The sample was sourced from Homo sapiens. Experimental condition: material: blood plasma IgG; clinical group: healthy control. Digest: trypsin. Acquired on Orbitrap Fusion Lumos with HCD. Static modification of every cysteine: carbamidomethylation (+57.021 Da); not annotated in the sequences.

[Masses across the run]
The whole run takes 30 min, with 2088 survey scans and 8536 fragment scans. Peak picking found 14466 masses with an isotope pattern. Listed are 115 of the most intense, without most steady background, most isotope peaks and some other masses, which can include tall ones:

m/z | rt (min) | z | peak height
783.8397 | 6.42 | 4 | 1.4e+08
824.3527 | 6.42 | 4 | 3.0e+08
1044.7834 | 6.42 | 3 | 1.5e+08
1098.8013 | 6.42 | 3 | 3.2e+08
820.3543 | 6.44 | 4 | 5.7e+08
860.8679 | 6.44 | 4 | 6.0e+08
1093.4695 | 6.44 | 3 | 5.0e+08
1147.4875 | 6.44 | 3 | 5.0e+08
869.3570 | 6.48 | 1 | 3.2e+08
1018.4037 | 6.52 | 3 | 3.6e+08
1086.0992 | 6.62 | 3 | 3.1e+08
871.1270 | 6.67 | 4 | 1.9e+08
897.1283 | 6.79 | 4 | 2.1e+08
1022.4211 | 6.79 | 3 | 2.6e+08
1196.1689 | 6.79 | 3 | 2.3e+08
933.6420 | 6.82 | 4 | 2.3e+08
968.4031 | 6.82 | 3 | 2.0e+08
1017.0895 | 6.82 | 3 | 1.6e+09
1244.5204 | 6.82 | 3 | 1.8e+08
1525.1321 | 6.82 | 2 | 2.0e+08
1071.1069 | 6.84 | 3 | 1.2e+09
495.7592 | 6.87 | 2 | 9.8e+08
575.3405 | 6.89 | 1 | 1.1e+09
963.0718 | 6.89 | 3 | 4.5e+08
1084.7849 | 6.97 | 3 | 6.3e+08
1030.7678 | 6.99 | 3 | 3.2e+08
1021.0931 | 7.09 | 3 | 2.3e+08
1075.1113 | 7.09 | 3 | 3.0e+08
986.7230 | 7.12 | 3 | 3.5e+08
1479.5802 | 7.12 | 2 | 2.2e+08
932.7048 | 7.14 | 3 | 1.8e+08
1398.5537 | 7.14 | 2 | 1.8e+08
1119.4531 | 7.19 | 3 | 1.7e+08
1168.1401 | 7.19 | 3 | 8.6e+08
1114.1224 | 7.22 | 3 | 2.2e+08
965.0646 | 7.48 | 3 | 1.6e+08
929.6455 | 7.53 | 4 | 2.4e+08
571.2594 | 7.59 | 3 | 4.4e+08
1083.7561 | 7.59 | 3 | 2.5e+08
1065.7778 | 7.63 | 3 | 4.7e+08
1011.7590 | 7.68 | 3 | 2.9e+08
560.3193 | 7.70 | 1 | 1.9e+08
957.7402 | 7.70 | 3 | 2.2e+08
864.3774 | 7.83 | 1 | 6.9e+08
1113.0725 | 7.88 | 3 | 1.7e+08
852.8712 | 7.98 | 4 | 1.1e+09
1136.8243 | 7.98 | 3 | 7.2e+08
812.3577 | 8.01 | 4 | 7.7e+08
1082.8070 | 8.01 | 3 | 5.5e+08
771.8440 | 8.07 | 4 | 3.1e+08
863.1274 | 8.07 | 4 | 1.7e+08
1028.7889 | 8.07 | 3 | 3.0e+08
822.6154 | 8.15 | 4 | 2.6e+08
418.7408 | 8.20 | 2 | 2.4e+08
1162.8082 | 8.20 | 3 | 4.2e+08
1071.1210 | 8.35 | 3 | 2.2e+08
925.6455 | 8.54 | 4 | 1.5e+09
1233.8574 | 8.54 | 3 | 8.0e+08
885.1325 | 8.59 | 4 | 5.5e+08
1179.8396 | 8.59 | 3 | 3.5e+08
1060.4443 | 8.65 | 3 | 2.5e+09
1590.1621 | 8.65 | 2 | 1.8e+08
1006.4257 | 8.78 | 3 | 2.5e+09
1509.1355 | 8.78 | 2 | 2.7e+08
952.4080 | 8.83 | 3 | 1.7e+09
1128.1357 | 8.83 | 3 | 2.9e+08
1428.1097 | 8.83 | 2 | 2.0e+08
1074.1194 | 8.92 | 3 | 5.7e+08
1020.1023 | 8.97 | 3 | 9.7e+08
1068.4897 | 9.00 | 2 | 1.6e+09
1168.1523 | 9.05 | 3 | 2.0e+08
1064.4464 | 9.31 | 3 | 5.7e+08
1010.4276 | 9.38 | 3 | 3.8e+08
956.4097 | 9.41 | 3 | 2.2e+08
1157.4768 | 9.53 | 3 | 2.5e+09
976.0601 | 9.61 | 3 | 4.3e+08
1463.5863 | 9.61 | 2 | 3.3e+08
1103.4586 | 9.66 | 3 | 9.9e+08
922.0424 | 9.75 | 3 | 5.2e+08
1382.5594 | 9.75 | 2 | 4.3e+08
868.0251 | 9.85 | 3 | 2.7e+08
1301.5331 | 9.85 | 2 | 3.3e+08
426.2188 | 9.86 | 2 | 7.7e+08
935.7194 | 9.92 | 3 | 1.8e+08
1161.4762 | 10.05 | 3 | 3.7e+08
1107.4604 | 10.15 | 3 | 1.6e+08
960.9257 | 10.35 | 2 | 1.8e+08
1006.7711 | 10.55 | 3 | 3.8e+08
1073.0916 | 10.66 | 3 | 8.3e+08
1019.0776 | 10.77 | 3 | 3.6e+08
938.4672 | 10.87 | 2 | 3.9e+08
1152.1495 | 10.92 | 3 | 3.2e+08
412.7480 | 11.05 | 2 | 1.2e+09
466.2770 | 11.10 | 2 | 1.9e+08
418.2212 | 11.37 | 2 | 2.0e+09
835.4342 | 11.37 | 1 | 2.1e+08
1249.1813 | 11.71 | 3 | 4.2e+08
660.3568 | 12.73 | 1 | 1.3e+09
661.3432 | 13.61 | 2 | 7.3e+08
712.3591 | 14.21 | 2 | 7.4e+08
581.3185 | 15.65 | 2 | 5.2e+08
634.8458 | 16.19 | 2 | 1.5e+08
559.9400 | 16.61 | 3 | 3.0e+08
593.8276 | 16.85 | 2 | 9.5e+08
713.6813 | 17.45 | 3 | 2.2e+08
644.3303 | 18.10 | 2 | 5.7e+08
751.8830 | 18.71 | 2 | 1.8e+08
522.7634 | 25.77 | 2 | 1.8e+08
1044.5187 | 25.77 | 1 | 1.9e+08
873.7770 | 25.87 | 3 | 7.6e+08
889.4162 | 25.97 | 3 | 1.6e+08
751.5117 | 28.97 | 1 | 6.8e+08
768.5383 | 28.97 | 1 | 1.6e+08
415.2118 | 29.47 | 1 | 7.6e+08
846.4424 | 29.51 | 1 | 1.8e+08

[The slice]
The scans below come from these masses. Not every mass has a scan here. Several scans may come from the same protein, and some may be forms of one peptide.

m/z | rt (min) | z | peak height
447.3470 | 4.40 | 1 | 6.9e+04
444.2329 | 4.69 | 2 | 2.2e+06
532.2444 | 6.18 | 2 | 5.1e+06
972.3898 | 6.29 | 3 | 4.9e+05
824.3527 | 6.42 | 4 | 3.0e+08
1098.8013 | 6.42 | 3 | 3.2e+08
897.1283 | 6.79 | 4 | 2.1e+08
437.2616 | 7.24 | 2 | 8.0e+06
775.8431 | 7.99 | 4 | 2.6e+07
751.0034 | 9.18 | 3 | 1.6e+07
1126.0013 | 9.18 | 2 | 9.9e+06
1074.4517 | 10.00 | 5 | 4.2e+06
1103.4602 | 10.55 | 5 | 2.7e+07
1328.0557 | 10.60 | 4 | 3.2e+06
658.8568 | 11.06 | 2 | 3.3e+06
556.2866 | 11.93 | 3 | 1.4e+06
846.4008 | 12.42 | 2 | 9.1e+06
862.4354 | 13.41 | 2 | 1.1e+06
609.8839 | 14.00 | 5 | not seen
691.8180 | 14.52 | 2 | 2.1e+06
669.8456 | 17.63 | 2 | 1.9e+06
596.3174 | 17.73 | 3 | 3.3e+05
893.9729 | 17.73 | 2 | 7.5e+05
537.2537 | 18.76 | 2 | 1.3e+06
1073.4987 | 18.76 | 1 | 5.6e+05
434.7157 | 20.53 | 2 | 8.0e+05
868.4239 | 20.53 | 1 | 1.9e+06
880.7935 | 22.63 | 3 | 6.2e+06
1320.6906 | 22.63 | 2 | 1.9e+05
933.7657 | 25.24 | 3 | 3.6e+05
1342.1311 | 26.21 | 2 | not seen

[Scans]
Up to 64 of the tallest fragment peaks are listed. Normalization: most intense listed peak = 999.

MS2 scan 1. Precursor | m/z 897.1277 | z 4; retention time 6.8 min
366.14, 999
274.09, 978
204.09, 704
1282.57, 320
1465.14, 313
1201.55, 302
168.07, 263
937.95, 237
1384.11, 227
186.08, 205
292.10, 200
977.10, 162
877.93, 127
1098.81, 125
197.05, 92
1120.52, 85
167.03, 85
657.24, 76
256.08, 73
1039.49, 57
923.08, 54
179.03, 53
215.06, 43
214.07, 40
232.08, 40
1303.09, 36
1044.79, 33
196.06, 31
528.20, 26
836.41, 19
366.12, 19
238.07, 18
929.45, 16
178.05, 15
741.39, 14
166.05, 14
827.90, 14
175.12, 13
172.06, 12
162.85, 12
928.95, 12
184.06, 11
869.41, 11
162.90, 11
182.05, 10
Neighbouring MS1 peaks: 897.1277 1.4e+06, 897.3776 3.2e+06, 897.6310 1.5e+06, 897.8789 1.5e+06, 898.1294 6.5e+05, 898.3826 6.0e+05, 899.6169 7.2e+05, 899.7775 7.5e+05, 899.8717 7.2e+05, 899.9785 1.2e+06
Hits: no reliable match

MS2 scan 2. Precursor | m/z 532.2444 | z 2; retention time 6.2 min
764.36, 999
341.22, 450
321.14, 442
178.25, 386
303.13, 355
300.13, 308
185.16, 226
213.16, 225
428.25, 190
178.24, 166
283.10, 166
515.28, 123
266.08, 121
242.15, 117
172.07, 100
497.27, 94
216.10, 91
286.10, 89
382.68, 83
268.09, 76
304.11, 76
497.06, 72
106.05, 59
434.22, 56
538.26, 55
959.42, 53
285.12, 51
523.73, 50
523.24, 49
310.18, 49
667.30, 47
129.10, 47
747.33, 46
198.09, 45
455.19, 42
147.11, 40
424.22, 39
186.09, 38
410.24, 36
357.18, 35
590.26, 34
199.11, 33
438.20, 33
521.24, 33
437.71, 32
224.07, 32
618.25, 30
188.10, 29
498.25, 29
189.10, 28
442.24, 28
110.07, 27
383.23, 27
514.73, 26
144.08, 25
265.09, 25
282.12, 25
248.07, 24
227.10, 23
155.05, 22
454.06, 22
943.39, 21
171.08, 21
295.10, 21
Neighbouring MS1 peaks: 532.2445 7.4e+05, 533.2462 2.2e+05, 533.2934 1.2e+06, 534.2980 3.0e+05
Hits:
  NGQPENNYK	99%
Protein: Immunoglobulin gamma-1 heavy chain (P0DOX5) (or a close relative)
Assigned peaks: y1-H2O (129.10); a2 (144.08); y1 (147.11); b2-NH3 (155.05); b2 (172.07); b3-H2O (282.12); b3-NH3 (283.10); b3 (300.13); y2 (310.18); y6++ (382.68); y3 (424.22); y7-H2O++ (437.71); int. PENN (455.19); y4-NH3 (521.24); precursor-H2O++ (523.24); precursor-NH3++ (523.73); y4 (538.26); int. PENNY (618.25); y5 (667.30); y6-NH3 (747.33); y6 (764.36)

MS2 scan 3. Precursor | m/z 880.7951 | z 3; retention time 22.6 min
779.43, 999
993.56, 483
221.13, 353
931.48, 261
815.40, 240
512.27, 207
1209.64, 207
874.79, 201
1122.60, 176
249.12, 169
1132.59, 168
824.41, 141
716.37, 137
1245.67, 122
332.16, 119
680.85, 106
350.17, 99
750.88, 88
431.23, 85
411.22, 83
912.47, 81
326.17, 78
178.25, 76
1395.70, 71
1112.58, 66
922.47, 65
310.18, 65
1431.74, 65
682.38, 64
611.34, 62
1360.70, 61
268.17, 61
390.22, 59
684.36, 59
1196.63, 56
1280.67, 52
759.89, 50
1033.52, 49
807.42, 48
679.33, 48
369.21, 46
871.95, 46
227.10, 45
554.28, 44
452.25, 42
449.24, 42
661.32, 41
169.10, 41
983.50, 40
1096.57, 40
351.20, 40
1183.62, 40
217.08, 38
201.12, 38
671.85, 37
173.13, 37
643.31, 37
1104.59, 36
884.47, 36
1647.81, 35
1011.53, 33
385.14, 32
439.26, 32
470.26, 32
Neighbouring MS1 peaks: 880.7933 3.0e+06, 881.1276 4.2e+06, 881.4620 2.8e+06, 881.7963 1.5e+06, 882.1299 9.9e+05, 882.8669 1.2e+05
Hits:
  TFTVTEKPEVIDASELTPAVTTYK	99%
Protein: Immunoglobulin G-binding protein G (spg, P06654, Streptococcus sp.), a common contaminant
Assigned peaks: int. PA (169.10); int. TV-CO (173.13); int. TV (201.12); int. SE (217.08); a2 (221.13); int. PE (227.10); b2 (249.12); int. PAV (268.17); y2 (310.18); int. PEV (326.17); b3-H2O (332.16); b3 (350.17); int. TPAV (369.21); y7++ (390.22); y3 (411.22); b4-H2O (431.23); int. PEVI (439.26); b4 (449.24); int. PAVTT (470.26); y4 (512.27); int. PEVID (554.28); y5 (611.34); b6-H2O (661.32); b12-H2O++ (671.85); b6 (679.33); b12++ (680.85); y6 (682.38); b13++ (716.37); b14-H2O++ (750.88); b14++ (759.89); y7 (779.43); b7 (807.42); b15-H2O++ (815.40); b15++ (824.41); b16-H2O++ (871.95); precursor-H2O+++ (874.79); b17-H2O++ (922.47); b17++ (931.48); y9 (993.56); b9 (1033.52); y20++ (1096.57); y10-H2O (1104.59); y10 (1122.60); b10 (1132.59); y22++ (1196.63); y11 (1209.64); b11 (1245.67); y12 (1280.67); b12 (1360.70); y13 (1395.70); b13 (1431.74); b15 (1647.81)

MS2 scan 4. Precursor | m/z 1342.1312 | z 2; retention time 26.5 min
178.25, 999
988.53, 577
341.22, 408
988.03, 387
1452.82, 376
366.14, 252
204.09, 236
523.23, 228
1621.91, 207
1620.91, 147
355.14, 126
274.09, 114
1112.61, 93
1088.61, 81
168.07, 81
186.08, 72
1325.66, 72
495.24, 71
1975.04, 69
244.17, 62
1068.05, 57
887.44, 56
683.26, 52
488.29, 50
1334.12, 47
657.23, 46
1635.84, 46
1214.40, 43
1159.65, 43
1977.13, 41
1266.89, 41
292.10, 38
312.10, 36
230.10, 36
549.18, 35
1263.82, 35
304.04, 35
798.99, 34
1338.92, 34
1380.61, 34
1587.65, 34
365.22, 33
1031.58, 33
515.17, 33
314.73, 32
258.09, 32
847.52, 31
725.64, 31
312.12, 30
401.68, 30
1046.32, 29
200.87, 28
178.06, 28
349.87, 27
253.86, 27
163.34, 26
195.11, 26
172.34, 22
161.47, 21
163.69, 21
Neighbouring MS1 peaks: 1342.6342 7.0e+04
Hits:
  CCVECPPCPAPPVAGPSVFLFPPK	90%
Protein: Immunoglobulin heavy constant gamma 2 (IGHG2, P01859)
Assigned peaks: y2 (244.17); y3 (341.22); int. CPP (355.14); int. APPV (365.22); y4 (488.29); int. CPPC (515.17); int. PPCPA (523.23); b4 (549.18); y19++ (988.03); y19++ isotope (988.53); y9 (1031.58); y20++ (1068.05); y10 (1088.61); y11 (1159.65); y14 (1452.82); y16 (1620.91); y16 isotope (1621.91); y19 (1975.04)

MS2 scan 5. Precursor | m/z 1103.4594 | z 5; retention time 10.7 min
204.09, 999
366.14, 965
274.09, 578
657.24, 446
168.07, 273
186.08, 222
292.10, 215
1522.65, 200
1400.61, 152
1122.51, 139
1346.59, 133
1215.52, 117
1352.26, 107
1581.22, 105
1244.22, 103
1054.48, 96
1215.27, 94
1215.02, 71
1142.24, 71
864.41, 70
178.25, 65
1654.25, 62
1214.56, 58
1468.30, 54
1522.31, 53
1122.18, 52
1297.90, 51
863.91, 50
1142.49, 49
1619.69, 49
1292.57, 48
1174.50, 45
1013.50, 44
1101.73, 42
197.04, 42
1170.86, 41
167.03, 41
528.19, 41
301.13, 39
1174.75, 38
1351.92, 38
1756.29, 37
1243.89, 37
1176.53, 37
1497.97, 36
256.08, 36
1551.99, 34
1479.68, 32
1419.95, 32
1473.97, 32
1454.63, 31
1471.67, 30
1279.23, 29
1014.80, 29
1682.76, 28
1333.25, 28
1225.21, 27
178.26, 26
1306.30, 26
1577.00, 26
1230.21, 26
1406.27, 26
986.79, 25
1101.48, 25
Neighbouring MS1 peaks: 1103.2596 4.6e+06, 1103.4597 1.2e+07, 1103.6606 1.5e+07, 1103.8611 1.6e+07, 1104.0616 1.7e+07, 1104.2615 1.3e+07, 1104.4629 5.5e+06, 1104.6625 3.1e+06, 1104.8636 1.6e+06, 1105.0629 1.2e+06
Hits: no reliable match

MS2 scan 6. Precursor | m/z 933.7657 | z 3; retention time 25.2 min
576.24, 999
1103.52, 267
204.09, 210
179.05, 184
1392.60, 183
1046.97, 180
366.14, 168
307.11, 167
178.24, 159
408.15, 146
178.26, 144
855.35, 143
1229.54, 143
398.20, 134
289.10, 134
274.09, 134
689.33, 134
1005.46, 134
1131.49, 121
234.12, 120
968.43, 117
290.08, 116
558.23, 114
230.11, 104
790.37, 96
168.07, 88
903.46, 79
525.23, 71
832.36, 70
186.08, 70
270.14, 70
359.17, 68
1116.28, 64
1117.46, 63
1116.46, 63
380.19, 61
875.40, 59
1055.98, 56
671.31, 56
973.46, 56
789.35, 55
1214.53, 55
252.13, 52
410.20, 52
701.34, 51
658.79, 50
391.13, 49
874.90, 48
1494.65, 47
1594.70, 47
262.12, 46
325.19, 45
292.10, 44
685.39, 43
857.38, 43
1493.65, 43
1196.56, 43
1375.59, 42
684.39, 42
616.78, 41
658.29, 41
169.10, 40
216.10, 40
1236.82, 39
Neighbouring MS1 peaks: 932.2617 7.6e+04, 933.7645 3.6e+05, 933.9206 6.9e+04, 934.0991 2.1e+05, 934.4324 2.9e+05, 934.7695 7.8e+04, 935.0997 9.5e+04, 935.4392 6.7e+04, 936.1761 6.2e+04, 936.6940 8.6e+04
Hits:
  NFPPSQDASGDLYTTSSQLTLPATQC	99%
Protein: Immunoglobulin alpha-2 heavy chain (P0DOX2) (or a close relative)
Assigned peaks: int. PA (169.10); y1 (179.05); int. SQ (216.10); int. TQ (230.11); a2 (234.12); int. PAT-H2O (252.13); b2 (262.12); int. PAT (270.14); y2-H2O (289.10); y2-NH3 (290.08); y2 (307.11); b3 (359.17); y3-NH3 (391.13); int. PATQ (398.20); y3 (408.15); int. PPSQ (410.20); int. PPSQD (525.23); y5-H2O (558.23); y5 (576.24); b6 (671.31); y6 (689.33); y7 (790.37); b8 (857.38); y8 (903.46); b11 (1116.46); b11 isotope (1117.46); b12 (1229.54); b13 (1392.60); b14 (1493.65); b14 isotope (1494.65); b15 (1594.70)

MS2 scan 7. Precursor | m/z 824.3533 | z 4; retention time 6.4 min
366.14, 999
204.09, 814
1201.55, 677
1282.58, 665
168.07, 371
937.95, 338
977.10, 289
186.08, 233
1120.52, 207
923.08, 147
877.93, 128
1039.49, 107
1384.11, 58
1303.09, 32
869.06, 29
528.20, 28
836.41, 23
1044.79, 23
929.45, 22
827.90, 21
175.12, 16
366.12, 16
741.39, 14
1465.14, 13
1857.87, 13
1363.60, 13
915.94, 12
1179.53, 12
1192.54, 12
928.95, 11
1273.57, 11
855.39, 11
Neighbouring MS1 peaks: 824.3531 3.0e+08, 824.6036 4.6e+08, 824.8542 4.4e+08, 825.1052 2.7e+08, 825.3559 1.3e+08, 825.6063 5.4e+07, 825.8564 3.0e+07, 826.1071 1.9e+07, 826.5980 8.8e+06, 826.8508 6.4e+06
Hits: unidentified

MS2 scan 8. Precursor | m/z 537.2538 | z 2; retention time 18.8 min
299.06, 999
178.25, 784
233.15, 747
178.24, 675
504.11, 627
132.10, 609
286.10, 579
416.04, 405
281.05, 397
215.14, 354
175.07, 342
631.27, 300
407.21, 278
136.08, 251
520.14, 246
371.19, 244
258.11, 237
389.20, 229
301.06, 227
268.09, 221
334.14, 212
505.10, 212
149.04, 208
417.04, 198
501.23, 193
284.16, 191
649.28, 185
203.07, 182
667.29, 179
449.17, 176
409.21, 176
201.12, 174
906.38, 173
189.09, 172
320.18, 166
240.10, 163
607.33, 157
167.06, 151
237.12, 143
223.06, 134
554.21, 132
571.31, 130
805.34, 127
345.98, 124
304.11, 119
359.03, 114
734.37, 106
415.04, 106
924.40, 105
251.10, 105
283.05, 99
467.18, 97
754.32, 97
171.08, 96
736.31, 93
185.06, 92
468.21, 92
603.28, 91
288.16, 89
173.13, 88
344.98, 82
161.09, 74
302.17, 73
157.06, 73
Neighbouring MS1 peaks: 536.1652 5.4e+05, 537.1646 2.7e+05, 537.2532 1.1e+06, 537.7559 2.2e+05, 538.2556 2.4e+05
Hits:
  DSTYSLSSTL	99%
Protein: Immunoglobulin kappa light chain (P0DOX7) (or a close relative)
Assigned peaks: y1 (132.10); Y immonium (136.08); a2 (175.07); b2-H2O (185.06); b2 (203.07); y2-H2O (215.14); y2 (233.15); b3-H2O (286.10); int. SLS (288.16); y3-H2O (302.17); b3 (304.11); y3 (320.18); y4-H2O (389.20); y4 (407.21); b4-H2O (449.17); b4 (467.18); b5 (554.21); y6 (607.33); b6-H2O (649.28); b6 (667.29); b7-H2O (736.31); b7 (754.32); b9-H2O (924.40)

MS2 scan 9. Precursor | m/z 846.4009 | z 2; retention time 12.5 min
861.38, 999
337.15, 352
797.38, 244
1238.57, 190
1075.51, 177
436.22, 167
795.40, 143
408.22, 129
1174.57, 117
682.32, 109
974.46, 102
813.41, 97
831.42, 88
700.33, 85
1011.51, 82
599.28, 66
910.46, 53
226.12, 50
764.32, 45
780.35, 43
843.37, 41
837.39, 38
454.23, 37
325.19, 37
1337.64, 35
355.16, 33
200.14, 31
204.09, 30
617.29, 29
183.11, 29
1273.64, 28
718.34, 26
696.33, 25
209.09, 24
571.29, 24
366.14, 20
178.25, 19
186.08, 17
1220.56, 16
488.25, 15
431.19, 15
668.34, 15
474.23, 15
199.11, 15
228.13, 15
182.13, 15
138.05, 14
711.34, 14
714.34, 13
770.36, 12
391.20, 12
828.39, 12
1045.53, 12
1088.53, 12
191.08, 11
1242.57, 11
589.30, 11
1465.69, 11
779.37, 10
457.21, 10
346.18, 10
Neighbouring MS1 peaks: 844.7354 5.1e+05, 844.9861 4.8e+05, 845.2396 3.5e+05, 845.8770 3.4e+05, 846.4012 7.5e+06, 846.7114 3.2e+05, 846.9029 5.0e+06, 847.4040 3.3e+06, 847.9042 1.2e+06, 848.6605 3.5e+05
Hits:
  EPQVYTLPPSREEM(ox)	70%
  EPQVYTLPP(ox)SREEM	30%
The peaks do not settle the modification site.
Protein: Immunoglobulin heavy constant gamma 2 (IGHG2, P01859) (or a close relative)
Assigned peaks (top candidate): a2 (199.11); int. QV-CO (200.14); b2-H2O (209.09); int. PQ (226.12); int. QV (228.13); int. PQV (325.19); b3-H2O (337.15); b3 (355.16); int. QVY (391.20); y7++ (431.19); b4-H2O (436.22); b4 (454.23); int. PQVY (488.25); a5 (589.30); b5-H2O (599.28); b5 (617.29); int. PPSREE (696.33); b6-H2O (700.33); b6 (718.34); y6 (764.32); y7-CH4SO (797.38); b7-H2O (813.41); b7 (831.42); precursor-H2O++ (837.39); y7-H2O (843.37); y7 (861.38); b8-H2O (910.46); y8 (974.46); y9-CH4SO (1011.51); y9 (1075.51); y10-CH4SO (1174.57); y10-H2O (1220.56); y10 (1238.57); y11-CH4SO (1273.64); y11 (1337.64); y12 (1465.69)

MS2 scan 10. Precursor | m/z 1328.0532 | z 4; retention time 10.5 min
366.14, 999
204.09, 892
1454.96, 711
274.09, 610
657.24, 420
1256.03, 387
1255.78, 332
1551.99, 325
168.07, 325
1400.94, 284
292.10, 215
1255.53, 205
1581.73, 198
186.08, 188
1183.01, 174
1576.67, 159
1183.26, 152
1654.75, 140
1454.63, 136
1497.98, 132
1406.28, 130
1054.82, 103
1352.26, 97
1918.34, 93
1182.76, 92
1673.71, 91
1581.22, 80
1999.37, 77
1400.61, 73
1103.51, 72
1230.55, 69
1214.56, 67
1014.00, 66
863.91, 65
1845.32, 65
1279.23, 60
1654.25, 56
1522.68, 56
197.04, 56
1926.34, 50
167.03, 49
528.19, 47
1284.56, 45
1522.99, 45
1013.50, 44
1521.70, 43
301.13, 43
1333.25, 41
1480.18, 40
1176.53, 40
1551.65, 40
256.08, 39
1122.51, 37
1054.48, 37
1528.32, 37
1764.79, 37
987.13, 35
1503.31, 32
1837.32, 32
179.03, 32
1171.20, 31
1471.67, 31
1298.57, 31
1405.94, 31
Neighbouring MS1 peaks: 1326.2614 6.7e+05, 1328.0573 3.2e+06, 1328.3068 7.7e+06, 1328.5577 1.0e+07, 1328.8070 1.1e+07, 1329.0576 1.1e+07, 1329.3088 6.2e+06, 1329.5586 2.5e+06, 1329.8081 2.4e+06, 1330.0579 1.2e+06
Hits: no peptide assigned

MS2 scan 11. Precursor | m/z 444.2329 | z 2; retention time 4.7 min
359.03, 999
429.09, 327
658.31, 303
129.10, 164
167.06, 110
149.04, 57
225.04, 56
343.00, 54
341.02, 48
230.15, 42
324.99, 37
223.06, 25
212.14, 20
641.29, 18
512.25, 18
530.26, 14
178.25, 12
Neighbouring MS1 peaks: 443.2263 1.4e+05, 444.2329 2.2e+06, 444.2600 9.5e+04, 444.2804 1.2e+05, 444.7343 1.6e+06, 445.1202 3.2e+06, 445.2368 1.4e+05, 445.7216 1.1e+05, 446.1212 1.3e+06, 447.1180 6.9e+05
Hits: unidentified

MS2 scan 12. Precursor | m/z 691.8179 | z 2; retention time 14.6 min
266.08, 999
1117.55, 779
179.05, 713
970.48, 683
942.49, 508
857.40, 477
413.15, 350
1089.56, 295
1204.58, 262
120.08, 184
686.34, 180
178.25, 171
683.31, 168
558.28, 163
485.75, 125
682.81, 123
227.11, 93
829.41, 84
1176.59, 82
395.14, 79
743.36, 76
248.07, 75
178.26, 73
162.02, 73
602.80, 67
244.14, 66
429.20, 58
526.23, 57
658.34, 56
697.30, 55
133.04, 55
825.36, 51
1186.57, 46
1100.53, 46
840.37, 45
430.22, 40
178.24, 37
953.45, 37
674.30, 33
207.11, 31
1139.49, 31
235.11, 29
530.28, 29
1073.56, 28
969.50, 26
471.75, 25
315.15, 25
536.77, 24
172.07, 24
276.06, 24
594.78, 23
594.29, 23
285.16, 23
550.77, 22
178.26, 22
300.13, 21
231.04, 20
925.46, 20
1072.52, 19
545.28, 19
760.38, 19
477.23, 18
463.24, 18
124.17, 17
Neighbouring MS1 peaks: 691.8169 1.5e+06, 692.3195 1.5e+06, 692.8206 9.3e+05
Hits:
  SRWQQGNIFSC	99%
Protein: Immunoglobulin heavy constant gamma 3 (IGHG3, P01860)
Assigned peaks: F immonium (120.08); C(cam) immonium (133.04); int. GN (172.07); y1 (179.05); int. FS-CO (207.11); b2-NH3 (227.11); int. FS (235.11); b2 (244.14); y2-H2O (248.07); y2 (266.08); int. GNI (285.16); int. QGN (300.13); int. WQ (315.15); y3-H2O (395.14); y3 (413.15); b7++ (429.20); b3 (430.22); b8-NH3++ (477.23); b8++ (485.75); y4 (526.23); a4 (530.28); b9-NH3++ (550.77); b4 (558.28); b10-NH3++ (594.29); b10-NH3++ isotope (594.78); b10++ (602.80); a5 (658.34); precursor-H2O++ (682.81); precursor-NH3++ (683.31); b5 (686.34); y6 (697.30); b6 (743.36); y7 (825.36); a7 (829.41); b7-NH3 (840.37); b7 (857.40); a8 (942.49); b8-NH3 (953.45); b8 (970.48); a9 (1089.56); b9-NH3 (1100.53); b9 (1117.55); y9 (1139.49); a10 (1176.59); b10-H2O (1186.57); b10 (1204.58)

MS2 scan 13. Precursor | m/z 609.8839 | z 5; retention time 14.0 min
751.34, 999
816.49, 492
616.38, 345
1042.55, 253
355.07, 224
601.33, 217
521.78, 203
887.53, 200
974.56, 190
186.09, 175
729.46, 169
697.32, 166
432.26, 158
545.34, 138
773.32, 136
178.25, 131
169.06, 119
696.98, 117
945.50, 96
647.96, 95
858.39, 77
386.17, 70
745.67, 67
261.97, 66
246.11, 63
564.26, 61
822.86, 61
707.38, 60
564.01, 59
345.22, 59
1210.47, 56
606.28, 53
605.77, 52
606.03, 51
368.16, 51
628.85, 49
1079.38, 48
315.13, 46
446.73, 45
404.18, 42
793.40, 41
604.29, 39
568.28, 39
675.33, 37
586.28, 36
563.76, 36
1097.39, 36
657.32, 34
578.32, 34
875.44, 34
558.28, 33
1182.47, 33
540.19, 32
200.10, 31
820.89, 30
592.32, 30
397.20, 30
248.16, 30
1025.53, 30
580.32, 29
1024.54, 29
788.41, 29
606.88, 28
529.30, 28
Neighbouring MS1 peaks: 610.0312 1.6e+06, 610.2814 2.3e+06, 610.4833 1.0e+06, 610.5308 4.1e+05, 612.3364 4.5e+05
Hits:
  SRWQQGN(deam)VFSCSVMHEALHNHYTQK	25%
  SRWQQ(deam)GNVFSCSVMHEALHNHYTQK	10%
The peaks do not settle the modification site.
Protein: Immunoglobulin gamma-1 heavy chain (P0DOX5) (or a close relative), if the peptide is right
Assigned peaks (top candidate): b4 (558.28); precursor-H2O^5 (606.28); y16+++ (647.96); y17+++ (696.98); y17+++ isotope (697.32); b7 (858.39)

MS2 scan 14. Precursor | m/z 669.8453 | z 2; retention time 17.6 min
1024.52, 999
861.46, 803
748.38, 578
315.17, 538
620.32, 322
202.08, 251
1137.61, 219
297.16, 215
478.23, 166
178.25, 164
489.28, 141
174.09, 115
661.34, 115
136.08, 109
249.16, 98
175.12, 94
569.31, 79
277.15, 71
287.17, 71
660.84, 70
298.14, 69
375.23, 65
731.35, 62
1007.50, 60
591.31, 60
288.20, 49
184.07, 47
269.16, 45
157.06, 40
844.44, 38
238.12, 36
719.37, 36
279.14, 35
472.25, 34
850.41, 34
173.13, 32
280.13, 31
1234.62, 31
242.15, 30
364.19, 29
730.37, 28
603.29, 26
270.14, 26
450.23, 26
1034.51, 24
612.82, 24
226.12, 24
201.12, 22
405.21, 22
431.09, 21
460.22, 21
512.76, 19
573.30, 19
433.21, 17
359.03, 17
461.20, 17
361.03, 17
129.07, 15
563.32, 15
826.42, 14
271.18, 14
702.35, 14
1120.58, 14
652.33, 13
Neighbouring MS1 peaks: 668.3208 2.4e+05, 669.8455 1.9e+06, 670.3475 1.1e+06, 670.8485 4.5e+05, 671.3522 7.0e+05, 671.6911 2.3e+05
Hits:
  NSLYLQMNSLR	99%
Protein: Immunoglobulin heavy variable 3-7 (IGHV3-7, P01780) (or a close relative)
Assigned peaks: Y immonium (136.08); int. SL-CO (173.13); a2 (174.09); y1 (175.12); b2-H2O (184.07); int. SL (201.12); b2 (202.08); int. LQ (242.15); int. LY-CO (249.16); y2-NH3 (271.18); int. LY (277.15); a3 (287.17); y2 (288.20); b3-H2O (297.16); b3-NH3 (298.14); b3 (315.17); int. SLY (364.19); y3 (375.23); int. YLQ (405.21); a4 (450.23); b4-H2O (460.22); b4-NH3 (461.20); y4-NH3 (472.25); b4 (478.23); y4 (489.28); y8++ (512.76); a5 (563.32); y9++ (569.31); b5-H2O (573.30); b5 (591.31); y5-NH3 (603.29); y10++ (612.82); y5 (620.32); precursor-H2O++ (660.84); precursor-NH3++ (661.34); b6-NH3 (702.35); b6 (719.37); y6-H2O (730.37); y6-NH3 (731.35); y6 (748.38); y7-NH3 (844.44); b7 (850.41); y7 (861.46); y8-NH3 (1007.50); y8 (1024.52); y9-NH3 (1120.58); y9 (1137.61)

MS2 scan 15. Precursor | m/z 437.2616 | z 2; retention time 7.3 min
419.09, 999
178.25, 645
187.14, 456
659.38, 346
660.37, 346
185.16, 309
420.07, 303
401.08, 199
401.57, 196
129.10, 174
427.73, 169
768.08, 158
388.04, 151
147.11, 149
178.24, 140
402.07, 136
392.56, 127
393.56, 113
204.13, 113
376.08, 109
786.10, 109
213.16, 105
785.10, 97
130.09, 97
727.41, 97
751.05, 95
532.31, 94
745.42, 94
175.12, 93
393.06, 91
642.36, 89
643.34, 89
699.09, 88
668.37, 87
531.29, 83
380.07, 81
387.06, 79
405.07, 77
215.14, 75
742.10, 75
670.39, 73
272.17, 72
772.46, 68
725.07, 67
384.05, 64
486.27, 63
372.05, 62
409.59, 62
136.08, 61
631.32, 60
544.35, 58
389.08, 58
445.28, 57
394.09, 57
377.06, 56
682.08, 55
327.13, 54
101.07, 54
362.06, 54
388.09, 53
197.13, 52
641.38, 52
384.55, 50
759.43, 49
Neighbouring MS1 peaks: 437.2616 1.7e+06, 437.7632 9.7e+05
Hits:
  TIDRLAGK	99%
Protein: Immunoglobulin alpha-2 heavy chain (P0DOX2) (or a close relative)
Assigned peaks: y1-H2O (129.10); y1-NH3 (130.09); y1 (147.11); a2 (187.14); b2-H2O (197.13); y2 (204.13); b2 (215.14); b4 (486.27); y5 (544.35); y6-H2O (641.38); y6-NH3 (642.36); y6 (659.38); b6 (670.39); b7 (727.41); y7 (772.46)

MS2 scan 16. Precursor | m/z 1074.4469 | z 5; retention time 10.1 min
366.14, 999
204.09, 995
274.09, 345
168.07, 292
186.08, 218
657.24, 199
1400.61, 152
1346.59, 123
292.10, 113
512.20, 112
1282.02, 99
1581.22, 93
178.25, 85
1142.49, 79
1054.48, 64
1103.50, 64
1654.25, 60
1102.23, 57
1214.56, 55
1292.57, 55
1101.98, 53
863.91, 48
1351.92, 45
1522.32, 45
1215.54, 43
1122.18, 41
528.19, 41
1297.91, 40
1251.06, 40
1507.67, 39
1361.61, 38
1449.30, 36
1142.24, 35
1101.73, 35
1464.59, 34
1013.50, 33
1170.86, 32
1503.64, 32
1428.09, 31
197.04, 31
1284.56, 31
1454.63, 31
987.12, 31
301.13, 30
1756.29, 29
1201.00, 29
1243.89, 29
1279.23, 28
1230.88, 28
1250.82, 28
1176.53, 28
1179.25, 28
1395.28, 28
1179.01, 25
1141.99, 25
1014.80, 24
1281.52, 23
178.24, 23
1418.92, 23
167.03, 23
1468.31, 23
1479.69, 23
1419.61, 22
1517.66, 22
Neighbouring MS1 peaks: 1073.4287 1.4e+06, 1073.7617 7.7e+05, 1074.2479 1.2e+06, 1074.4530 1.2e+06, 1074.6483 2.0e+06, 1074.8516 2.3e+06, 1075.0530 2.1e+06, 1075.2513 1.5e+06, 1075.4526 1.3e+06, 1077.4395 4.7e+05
Hits: unidentified

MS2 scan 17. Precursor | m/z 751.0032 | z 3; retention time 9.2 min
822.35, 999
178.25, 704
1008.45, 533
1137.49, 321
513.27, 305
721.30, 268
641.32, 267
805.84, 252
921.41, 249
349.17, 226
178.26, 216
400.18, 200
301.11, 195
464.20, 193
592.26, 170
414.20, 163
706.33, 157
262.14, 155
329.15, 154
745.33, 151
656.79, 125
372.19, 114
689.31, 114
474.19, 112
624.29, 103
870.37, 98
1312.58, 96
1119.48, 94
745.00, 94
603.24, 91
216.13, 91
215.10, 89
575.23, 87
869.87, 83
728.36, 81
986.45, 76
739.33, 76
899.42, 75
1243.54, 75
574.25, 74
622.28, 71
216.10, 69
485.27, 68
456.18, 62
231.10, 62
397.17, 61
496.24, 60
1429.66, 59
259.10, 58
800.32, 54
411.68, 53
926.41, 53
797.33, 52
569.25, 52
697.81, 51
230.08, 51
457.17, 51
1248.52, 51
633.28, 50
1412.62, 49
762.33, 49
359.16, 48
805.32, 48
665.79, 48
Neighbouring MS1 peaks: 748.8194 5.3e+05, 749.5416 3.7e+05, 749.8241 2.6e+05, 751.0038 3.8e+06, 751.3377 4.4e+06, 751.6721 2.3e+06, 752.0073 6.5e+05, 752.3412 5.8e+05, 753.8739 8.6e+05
Hits:
  VDNALQSGNSQESVTEQDSKD	99%
Protein: Immunoglobulin kappa light chain (P0DOX7) (or a close relative)
Assigned peaks: b2 (215.10); int. QS (216.10); int. SK (216.13); int. DN (230.08); int. TE (231.10); int. SGN (259.10); y2 (262.14); int. DNA (301.11); b3 (329.15); y3 (349.17); int. TEQ (359.16); a4 (372.19); b4 (400.18); y7++ (411.68); int. DNAL (414.20); y4 (464.20); a5 (485.27); b5-NH3 (496.24); b5 (513.27); y10++ (569.25); y5-H2O (574.25); y5-NH3 (575.23); y5 (592.26); b6-NH3 (624.29); y11++ (633.28); b6 (641.32); y6 (721.30); b7 (728.36); precursor-H2O+++ (745.00); precursor-NH3+++ (745.33); y14++ (762.33); y15-NH3++ (797.33); y7-NH3 (805.32); y15++ (805.84); y7 (822.35); y16++ (869.87); y16++ isotope (870.37); b9 (899.42); y8 (921.41); y17++ (926.41); b10 (986.45); y9 (1008.45); y10-H2O (1119.48); y10 (1137.49); b12 (1243.54); y11-NH3 (1248.52); b13-H2O (1312.58); b14-NH3 (1412.62); b14 (1429.66)

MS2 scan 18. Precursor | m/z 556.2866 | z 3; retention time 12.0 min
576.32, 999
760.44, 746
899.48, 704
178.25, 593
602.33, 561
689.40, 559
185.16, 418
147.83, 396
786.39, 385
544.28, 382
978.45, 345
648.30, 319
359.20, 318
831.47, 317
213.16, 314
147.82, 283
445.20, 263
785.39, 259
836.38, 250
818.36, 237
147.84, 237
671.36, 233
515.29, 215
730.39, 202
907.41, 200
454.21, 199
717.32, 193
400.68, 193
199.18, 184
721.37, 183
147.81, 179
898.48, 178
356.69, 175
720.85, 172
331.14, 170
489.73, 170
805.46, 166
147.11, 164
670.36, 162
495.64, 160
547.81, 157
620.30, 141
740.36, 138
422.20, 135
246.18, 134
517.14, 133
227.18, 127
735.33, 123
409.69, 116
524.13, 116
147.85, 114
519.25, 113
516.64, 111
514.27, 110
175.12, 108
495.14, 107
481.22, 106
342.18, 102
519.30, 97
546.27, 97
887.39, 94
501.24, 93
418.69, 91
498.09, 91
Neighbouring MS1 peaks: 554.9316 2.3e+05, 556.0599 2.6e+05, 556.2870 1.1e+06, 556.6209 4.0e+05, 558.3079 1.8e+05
Hits:
  SRSTSESTAALGCLVK	99%
Protein: Immunoglobulin heavy constant gamma 2 (IGHG2, P01859) (or a close relative)
Assigned peaks: y1 (147.11); y2 (246.18); int. LGC (331.14); b8-H2O++ (409.69); b8++ (418.69); b9-H2O++ (445.20); b9++ (454.21); b10++ (489.73); b5-H2O (501.24); b5 (519.25); y4 (519.30); b11++ (546.27); y5 (576.32); a6 (620.30); b6 (648.30); y6 (689.40); b7-H2O (717.32); b7 (735.33); y7 (760.44); b8-H2O (818.36); y8 (831.47); b8 (836.38); b9 (907.41); b10 (978.45)

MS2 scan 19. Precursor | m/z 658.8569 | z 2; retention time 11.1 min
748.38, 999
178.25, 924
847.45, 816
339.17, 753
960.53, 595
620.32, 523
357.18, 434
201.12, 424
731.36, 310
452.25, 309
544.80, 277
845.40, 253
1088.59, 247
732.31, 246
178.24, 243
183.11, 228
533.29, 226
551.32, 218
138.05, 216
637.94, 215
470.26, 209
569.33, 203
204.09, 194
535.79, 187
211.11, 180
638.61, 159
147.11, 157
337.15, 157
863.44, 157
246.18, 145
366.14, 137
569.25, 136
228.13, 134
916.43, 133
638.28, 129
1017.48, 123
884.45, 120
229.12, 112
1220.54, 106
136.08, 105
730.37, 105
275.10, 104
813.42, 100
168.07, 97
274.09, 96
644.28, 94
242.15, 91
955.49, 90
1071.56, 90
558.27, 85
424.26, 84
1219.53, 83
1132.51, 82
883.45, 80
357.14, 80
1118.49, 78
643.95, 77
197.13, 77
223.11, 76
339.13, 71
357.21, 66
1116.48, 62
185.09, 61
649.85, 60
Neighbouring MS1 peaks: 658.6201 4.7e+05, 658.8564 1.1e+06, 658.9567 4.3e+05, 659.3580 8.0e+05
Hits: unassigned

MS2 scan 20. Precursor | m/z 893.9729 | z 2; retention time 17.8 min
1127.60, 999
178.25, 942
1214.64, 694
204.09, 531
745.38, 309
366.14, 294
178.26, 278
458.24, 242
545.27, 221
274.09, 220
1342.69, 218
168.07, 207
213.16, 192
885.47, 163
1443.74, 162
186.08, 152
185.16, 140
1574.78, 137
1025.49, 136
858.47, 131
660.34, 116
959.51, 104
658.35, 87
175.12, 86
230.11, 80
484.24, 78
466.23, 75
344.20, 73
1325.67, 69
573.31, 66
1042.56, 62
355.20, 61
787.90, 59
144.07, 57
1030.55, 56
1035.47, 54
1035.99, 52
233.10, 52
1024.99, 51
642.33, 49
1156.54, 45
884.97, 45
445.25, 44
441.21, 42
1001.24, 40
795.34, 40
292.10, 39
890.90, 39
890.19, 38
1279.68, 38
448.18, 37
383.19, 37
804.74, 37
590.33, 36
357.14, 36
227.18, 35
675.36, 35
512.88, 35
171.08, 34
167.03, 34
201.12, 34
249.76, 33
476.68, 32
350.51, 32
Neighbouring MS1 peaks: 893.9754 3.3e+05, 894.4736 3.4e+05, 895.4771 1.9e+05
Hits:
  IVMTQSPATLSLSPGER	99%
Protein: Immunoglobulin kappa variable 3D-7 (IGKV3D-7, A0A0C4DH55)
Assigned peaks: y1 (175.12); a2 (185.16); int. LS (201.12); b2 (213.16); int. TQ (230.11); int. MT (233.10); b3 (344.20); int. LSPG (355.20); y4-NH3 (441.21); b4 (445.25); int. MTQS (448.18); y4 (458.24); y5 (545.27); b5 (573.31); b6-H2O (642.33); y6 (658.35); b6 (660.34); y7 (745.38); y15++ (787.90); y8 (858.47); precursor-H2O++ (884.97); precursor-NH3++ (885.47); y9 (959.51); y10 (1030.55); b10 (1042.56); y11 (1127.60); y12 (1214.64); y13-NH3 (1325.67); y13 (1342.69); y14 (1443.74); y15 (1574.78)

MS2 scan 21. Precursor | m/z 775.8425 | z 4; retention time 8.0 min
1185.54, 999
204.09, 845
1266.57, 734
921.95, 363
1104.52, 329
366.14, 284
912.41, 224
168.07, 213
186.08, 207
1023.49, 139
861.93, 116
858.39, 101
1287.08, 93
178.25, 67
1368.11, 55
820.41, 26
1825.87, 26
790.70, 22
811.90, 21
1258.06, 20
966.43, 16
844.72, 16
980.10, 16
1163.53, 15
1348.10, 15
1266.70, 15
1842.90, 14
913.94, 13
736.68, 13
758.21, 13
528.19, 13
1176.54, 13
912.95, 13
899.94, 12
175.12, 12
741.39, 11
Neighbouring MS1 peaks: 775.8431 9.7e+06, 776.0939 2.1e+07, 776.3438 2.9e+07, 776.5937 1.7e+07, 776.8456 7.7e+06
Hits: no reliable match

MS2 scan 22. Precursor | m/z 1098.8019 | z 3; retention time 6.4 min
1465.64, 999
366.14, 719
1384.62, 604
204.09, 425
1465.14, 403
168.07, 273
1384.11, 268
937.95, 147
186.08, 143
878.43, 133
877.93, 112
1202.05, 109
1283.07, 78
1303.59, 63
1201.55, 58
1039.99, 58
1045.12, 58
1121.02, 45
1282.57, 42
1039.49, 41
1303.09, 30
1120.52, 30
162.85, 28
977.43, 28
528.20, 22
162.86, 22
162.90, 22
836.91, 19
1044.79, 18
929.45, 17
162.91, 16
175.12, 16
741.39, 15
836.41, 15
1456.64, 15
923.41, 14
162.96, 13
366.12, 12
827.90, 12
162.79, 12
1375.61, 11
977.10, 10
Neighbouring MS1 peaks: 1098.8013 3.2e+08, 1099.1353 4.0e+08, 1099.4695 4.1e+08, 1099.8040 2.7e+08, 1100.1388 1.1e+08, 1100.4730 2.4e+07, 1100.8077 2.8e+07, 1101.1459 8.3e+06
Hits: unassigned

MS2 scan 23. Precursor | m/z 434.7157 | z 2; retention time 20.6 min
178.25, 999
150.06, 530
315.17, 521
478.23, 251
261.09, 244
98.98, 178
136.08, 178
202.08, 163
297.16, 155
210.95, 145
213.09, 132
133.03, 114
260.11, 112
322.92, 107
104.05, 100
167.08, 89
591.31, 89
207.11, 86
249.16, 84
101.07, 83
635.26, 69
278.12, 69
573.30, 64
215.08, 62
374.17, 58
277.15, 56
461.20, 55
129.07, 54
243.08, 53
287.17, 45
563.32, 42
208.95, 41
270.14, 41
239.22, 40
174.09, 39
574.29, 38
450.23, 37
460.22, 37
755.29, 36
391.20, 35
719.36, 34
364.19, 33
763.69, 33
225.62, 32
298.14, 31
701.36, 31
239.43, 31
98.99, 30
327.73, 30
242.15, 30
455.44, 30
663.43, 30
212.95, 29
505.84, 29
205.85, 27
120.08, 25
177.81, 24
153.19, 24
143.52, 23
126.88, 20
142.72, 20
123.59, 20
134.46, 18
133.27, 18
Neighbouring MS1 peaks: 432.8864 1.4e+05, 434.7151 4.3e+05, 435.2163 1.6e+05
Relative to scan 14, the neutral mass is about 470.26 Da lighter. Shared peaks include scan 14's b2, b3, b4 and b5. Moved by the same mass: that scan's y5 to 150.06 (y1 here), y6 to 278.12 (y2 here), y7 to 391.20 (y3 here).
Hits:
  NSLYLQM	99%
Protein: Immunoglobulin heavy variable 3-7 (IGHV3-7, P01780) (or a close relative)
Assigned peaks: Q immonium (101.07); M immonium (104.05); Y immonium (136.08); y1 (150.06); a2 (174.09); b2 (202.08); int. LQ (242.15); int. LY-CO (249.16); y2-H2O (260.11); y2-NH3 (261.09); int. LY (277.15); y2 (278.12); a3 (287.17); b3-H2O (297.16); b3-NH3 (298.14); b3 (315.17); int. SLY (364.19); y3-NH3 (374.17); y3 (391.20); a4 (450.23); b4-H2O (460.22); b4-NH3 (461.20); b4 (478.23); a5 (563.32); b5-H2O (573.30); b5-NH3 (574.29); b5 (591.31); b6-H2O (701.36)

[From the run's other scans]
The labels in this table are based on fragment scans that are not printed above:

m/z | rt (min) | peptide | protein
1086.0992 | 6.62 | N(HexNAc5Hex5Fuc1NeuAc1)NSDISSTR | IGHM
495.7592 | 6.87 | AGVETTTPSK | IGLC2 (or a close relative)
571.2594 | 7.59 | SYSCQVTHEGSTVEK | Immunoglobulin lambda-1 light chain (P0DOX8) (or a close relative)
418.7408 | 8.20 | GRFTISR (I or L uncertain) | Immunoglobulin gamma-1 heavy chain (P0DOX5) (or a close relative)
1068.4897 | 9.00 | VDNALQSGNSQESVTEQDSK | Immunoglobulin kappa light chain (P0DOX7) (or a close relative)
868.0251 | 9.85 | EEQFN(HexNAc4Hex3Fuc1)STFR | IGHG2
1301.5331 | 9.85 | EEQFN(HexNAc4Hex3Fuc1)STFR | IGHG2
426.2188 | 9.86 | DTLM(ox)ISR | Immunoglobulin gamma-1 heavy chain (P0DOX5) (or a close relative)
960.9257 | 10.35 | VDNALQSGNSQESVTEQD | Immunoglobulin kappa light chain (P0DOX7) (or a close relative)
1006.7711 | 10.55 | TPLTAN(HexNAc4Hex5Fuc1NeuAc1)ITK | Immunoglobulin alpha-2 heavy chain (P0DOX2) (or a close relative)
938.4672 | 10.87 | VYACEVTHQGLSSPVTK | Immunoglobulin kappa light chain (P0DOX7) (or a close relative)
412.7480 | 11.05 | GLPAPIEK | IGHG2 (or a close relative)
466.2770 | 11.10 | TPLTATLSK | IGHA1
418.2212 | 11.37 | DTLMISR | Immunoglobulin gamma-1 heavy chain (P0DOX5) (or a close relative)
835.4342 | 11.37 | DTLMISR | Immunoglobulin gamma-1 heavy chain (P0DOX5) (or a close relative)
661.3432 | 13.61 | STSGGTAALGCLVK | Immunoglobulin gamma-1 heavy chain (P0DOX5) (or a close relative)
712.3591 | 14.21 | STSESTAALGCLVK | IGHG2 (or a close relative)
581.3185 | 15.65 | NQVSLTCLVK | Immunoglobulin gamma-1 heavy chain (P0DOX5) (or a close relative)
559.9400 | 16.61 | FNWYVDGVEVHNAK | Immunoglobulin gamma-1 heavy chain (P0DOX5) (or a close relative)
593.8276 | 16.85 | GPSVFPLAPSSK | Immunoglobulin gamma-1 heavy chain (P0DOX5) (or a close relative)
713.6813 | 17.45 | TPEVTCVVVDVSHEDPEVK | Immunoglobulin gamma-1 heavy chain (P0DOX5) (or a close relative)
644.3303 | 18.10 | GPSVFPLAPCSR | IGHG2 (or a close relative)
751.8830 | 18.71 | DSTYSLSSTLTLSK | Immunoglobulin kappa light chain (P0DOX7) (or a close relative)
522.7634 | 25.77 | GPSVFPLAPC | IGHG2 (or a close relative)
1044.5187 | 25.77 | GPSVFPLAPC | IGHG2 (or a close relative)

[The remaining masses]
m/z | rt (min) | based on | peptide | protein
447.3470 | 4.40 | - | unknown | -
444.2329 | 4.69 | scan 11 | unknown | -
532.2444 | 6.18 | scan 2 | NGQPENNYK | Immunoglobulin gamma-1 heavy chain (P0DOX5) (or a close relative)
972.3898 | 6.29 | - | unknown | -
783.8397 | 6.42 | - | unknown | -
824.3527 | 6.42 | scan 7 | unknown | -
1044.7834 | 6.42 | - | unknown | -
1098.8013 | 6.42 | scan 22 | unknown | -
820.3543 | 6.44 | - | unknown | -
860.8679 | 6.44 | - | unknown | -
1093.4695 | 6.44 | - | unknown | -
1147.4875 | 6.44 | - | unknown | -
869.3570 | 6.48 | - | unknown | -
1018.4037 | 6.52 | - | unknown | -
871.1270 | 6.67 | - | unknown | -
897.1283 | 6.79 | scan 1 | unknown | -
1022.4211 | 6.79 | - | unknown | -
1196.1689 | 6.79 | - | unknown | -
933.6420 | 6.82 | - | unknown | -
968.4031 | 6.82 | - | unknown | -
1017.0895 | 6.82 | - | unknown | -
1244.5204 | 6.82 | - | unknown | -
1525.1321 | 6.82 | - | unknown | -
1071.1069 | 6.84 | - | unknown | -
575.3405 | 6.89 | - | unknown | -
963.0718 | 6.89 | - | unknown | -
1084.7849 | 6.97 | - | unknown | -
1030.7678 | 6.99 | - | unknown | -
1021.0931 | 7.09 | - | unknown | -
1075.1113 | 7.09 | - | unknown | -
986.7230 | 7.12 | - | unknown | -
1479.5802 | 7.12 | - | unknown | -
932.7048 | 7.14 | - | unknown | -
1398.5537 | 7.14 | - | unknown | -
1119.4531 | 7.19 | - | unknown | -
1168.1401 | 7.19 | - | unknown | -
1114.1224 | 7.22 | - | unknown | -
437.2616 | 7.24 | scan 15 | TIDRLAGK | Immunoglobulin alpha-2 heavy chain (P0DOX2) (or a close relative)
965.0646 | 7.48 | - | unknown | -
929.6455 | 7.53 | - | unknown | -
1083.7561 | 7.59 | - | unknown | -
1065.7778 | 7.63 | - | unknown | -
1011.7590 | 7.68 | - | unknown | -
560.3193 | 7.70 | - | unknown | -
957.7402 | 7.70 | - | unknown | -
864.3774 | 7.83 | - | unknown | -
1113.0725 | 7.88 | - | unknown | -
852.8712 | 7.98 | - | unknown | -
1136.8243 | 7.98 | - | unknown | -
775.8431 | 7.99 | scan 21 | unknown | -
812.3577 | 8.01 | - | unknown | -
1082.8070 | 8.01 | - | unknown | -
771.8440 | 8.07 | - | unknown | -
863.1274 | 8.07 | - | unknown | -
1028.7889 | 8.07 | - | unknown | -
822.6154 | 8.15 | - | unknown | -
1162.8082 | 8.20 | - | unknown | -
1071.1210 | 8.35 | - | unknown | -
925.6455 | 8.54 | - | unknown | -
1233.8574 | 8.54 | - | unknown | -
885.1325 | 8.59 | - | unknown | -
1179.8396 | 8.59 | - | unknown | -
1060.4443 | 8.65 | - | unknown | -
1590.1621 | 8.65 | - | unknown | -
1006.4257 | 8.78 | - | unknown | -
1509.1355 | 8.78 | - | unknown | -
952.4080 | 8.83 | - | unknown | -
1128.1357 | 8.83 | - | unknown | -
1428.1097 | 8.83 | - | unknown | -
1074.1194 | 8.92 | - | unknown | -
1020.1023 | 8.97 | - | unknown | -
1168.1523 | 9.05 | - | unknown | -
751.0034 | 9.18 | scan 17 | VDNALQSGNSQESVTEQDSKD | Immunoglobulin kappa light chain (P0DOX7) (or a close relative)
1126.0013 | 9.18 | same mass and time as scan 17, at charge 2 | VDNALQSGNSQESVTEQDSKD | Immunoglobulin kappa light chain (P0DOX7) (or a close relative)
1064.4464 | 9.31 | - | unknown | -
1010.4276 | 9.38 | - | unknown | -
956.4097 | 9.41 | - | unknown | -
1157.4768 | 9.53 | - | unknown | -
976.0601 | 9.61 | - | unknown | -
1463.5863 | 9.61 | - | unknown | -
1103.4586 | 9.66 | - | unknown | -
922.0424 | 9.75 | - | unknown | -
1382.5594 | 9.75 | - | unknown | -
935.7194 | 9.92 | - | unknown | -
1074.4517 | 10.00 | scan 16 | unknown | -
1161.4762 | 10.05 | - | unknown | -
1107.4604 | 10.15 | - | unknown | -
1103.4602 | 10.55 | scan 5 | unknown | -
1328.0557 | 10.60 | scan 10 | unknown | -
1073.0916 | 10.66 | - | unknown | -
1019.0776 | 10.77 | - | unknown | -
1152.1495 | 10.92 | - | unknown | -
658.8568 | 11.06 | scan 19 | unknown | -
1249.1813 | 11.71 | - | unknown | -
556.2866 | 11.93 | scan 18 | SRSTSESTAALGCLVK | IGHG2 (or a close relative)
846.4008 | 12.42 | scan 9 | EPQVYTLPPSREEM(ox) (site uncertain) | IGHG2 (or a close relative)
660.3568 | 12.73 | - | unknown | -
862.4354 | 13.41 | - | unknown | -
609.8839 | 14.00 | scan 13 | SRWQQGN(deam)VFSCSVMHEALHNHYTQK (only a guess) | Immunoglobulin gamma-1 heavy chain (P0DOX5) (or a close relative), if the peptide is right
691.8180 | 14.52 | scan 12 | SRWQQGNIFSC | IGHG3
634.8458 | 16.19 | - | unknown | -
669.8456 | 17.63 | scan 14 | NSLYLQMNSLR | IGHV3-7 (or a close relative)
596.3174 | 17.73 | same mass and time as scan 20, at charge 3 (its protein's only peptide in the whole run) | IVMTQSPATLSLSPGER | IGKV3D-7 (rests on one peptide)
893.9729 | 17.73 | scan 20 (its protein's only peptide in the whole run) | IVMTQSPATLSLSPGER | IGKV3D-7 (rests on one peptide)
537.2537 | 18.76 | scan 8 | DSTYSLSSTL | Immunoglobulin kappa light chain (P0DOX7) (or a close relative)
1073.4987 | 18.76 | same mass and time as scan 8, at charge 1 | DSTYSLSSTL | Immunoglobulin kappa light chain (P0DOX7) (or a close relative)
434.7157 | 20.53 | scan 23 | NSLYLQM | IGHV3-7 (or a close relative)
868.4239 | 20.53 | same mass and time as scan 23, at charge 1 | NSLYLQM | IGHV3-7 (or a close relative)
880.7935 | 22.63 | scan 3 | TFTVTEKPEVIDASELTPAVTTYK | spg of Streptococcus sp., a contaminant
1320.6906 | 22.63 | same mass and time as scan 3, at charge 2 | TFTVTEKPEVIDASELTPAVTTYK | spg of Streptococcus sp., a contaminant
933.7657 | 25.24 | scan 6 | NFPPSQDASGDLYTTSSQLTLPATQC | Immunoglobulin alpha-2 heavy chain (P0DOX2) (or a close relative)
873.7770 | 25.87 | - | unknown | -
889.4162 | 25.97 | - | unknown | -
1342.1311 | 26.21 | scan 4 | CCVECPPCPAPPVAGPSVFLFPPK | IGHG2
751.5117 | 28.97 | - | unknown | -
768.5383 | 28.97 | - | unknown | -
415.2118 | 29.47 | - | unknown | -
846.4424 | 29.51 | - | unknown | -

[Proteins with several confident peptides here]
- Scans 4, 9 and 18: 3 peptides of Immunoglobulin heavy constant gamma 2 (IGHG2, P01859). These scans cover residues 15-30, 102-125 and 224-237 of its 395 residues. 2 of the peptides could also come from a close relative.
- Scans 6 and 15: 2 peptides of Immunoglobulin alpha-2 heavy chain (P0DOX2). These scans cover residues 167-192 and 430-437 of its 455 residues. Each could also come from a close relative.
- Scans 8 and 17: 2 peptides of Immunoglobulin kappa light chain (P0DOX7). These scans cover residues 150-179 of its 214 residues. Each could also come from a close relative.
- Scans 14 and 23: 2 peptides of Immunoglobulin heavy variable 3-7 (IGHV3-7, P01780). These scans cover residues 96-106 of its 117 residues. Each could also come from a close relative.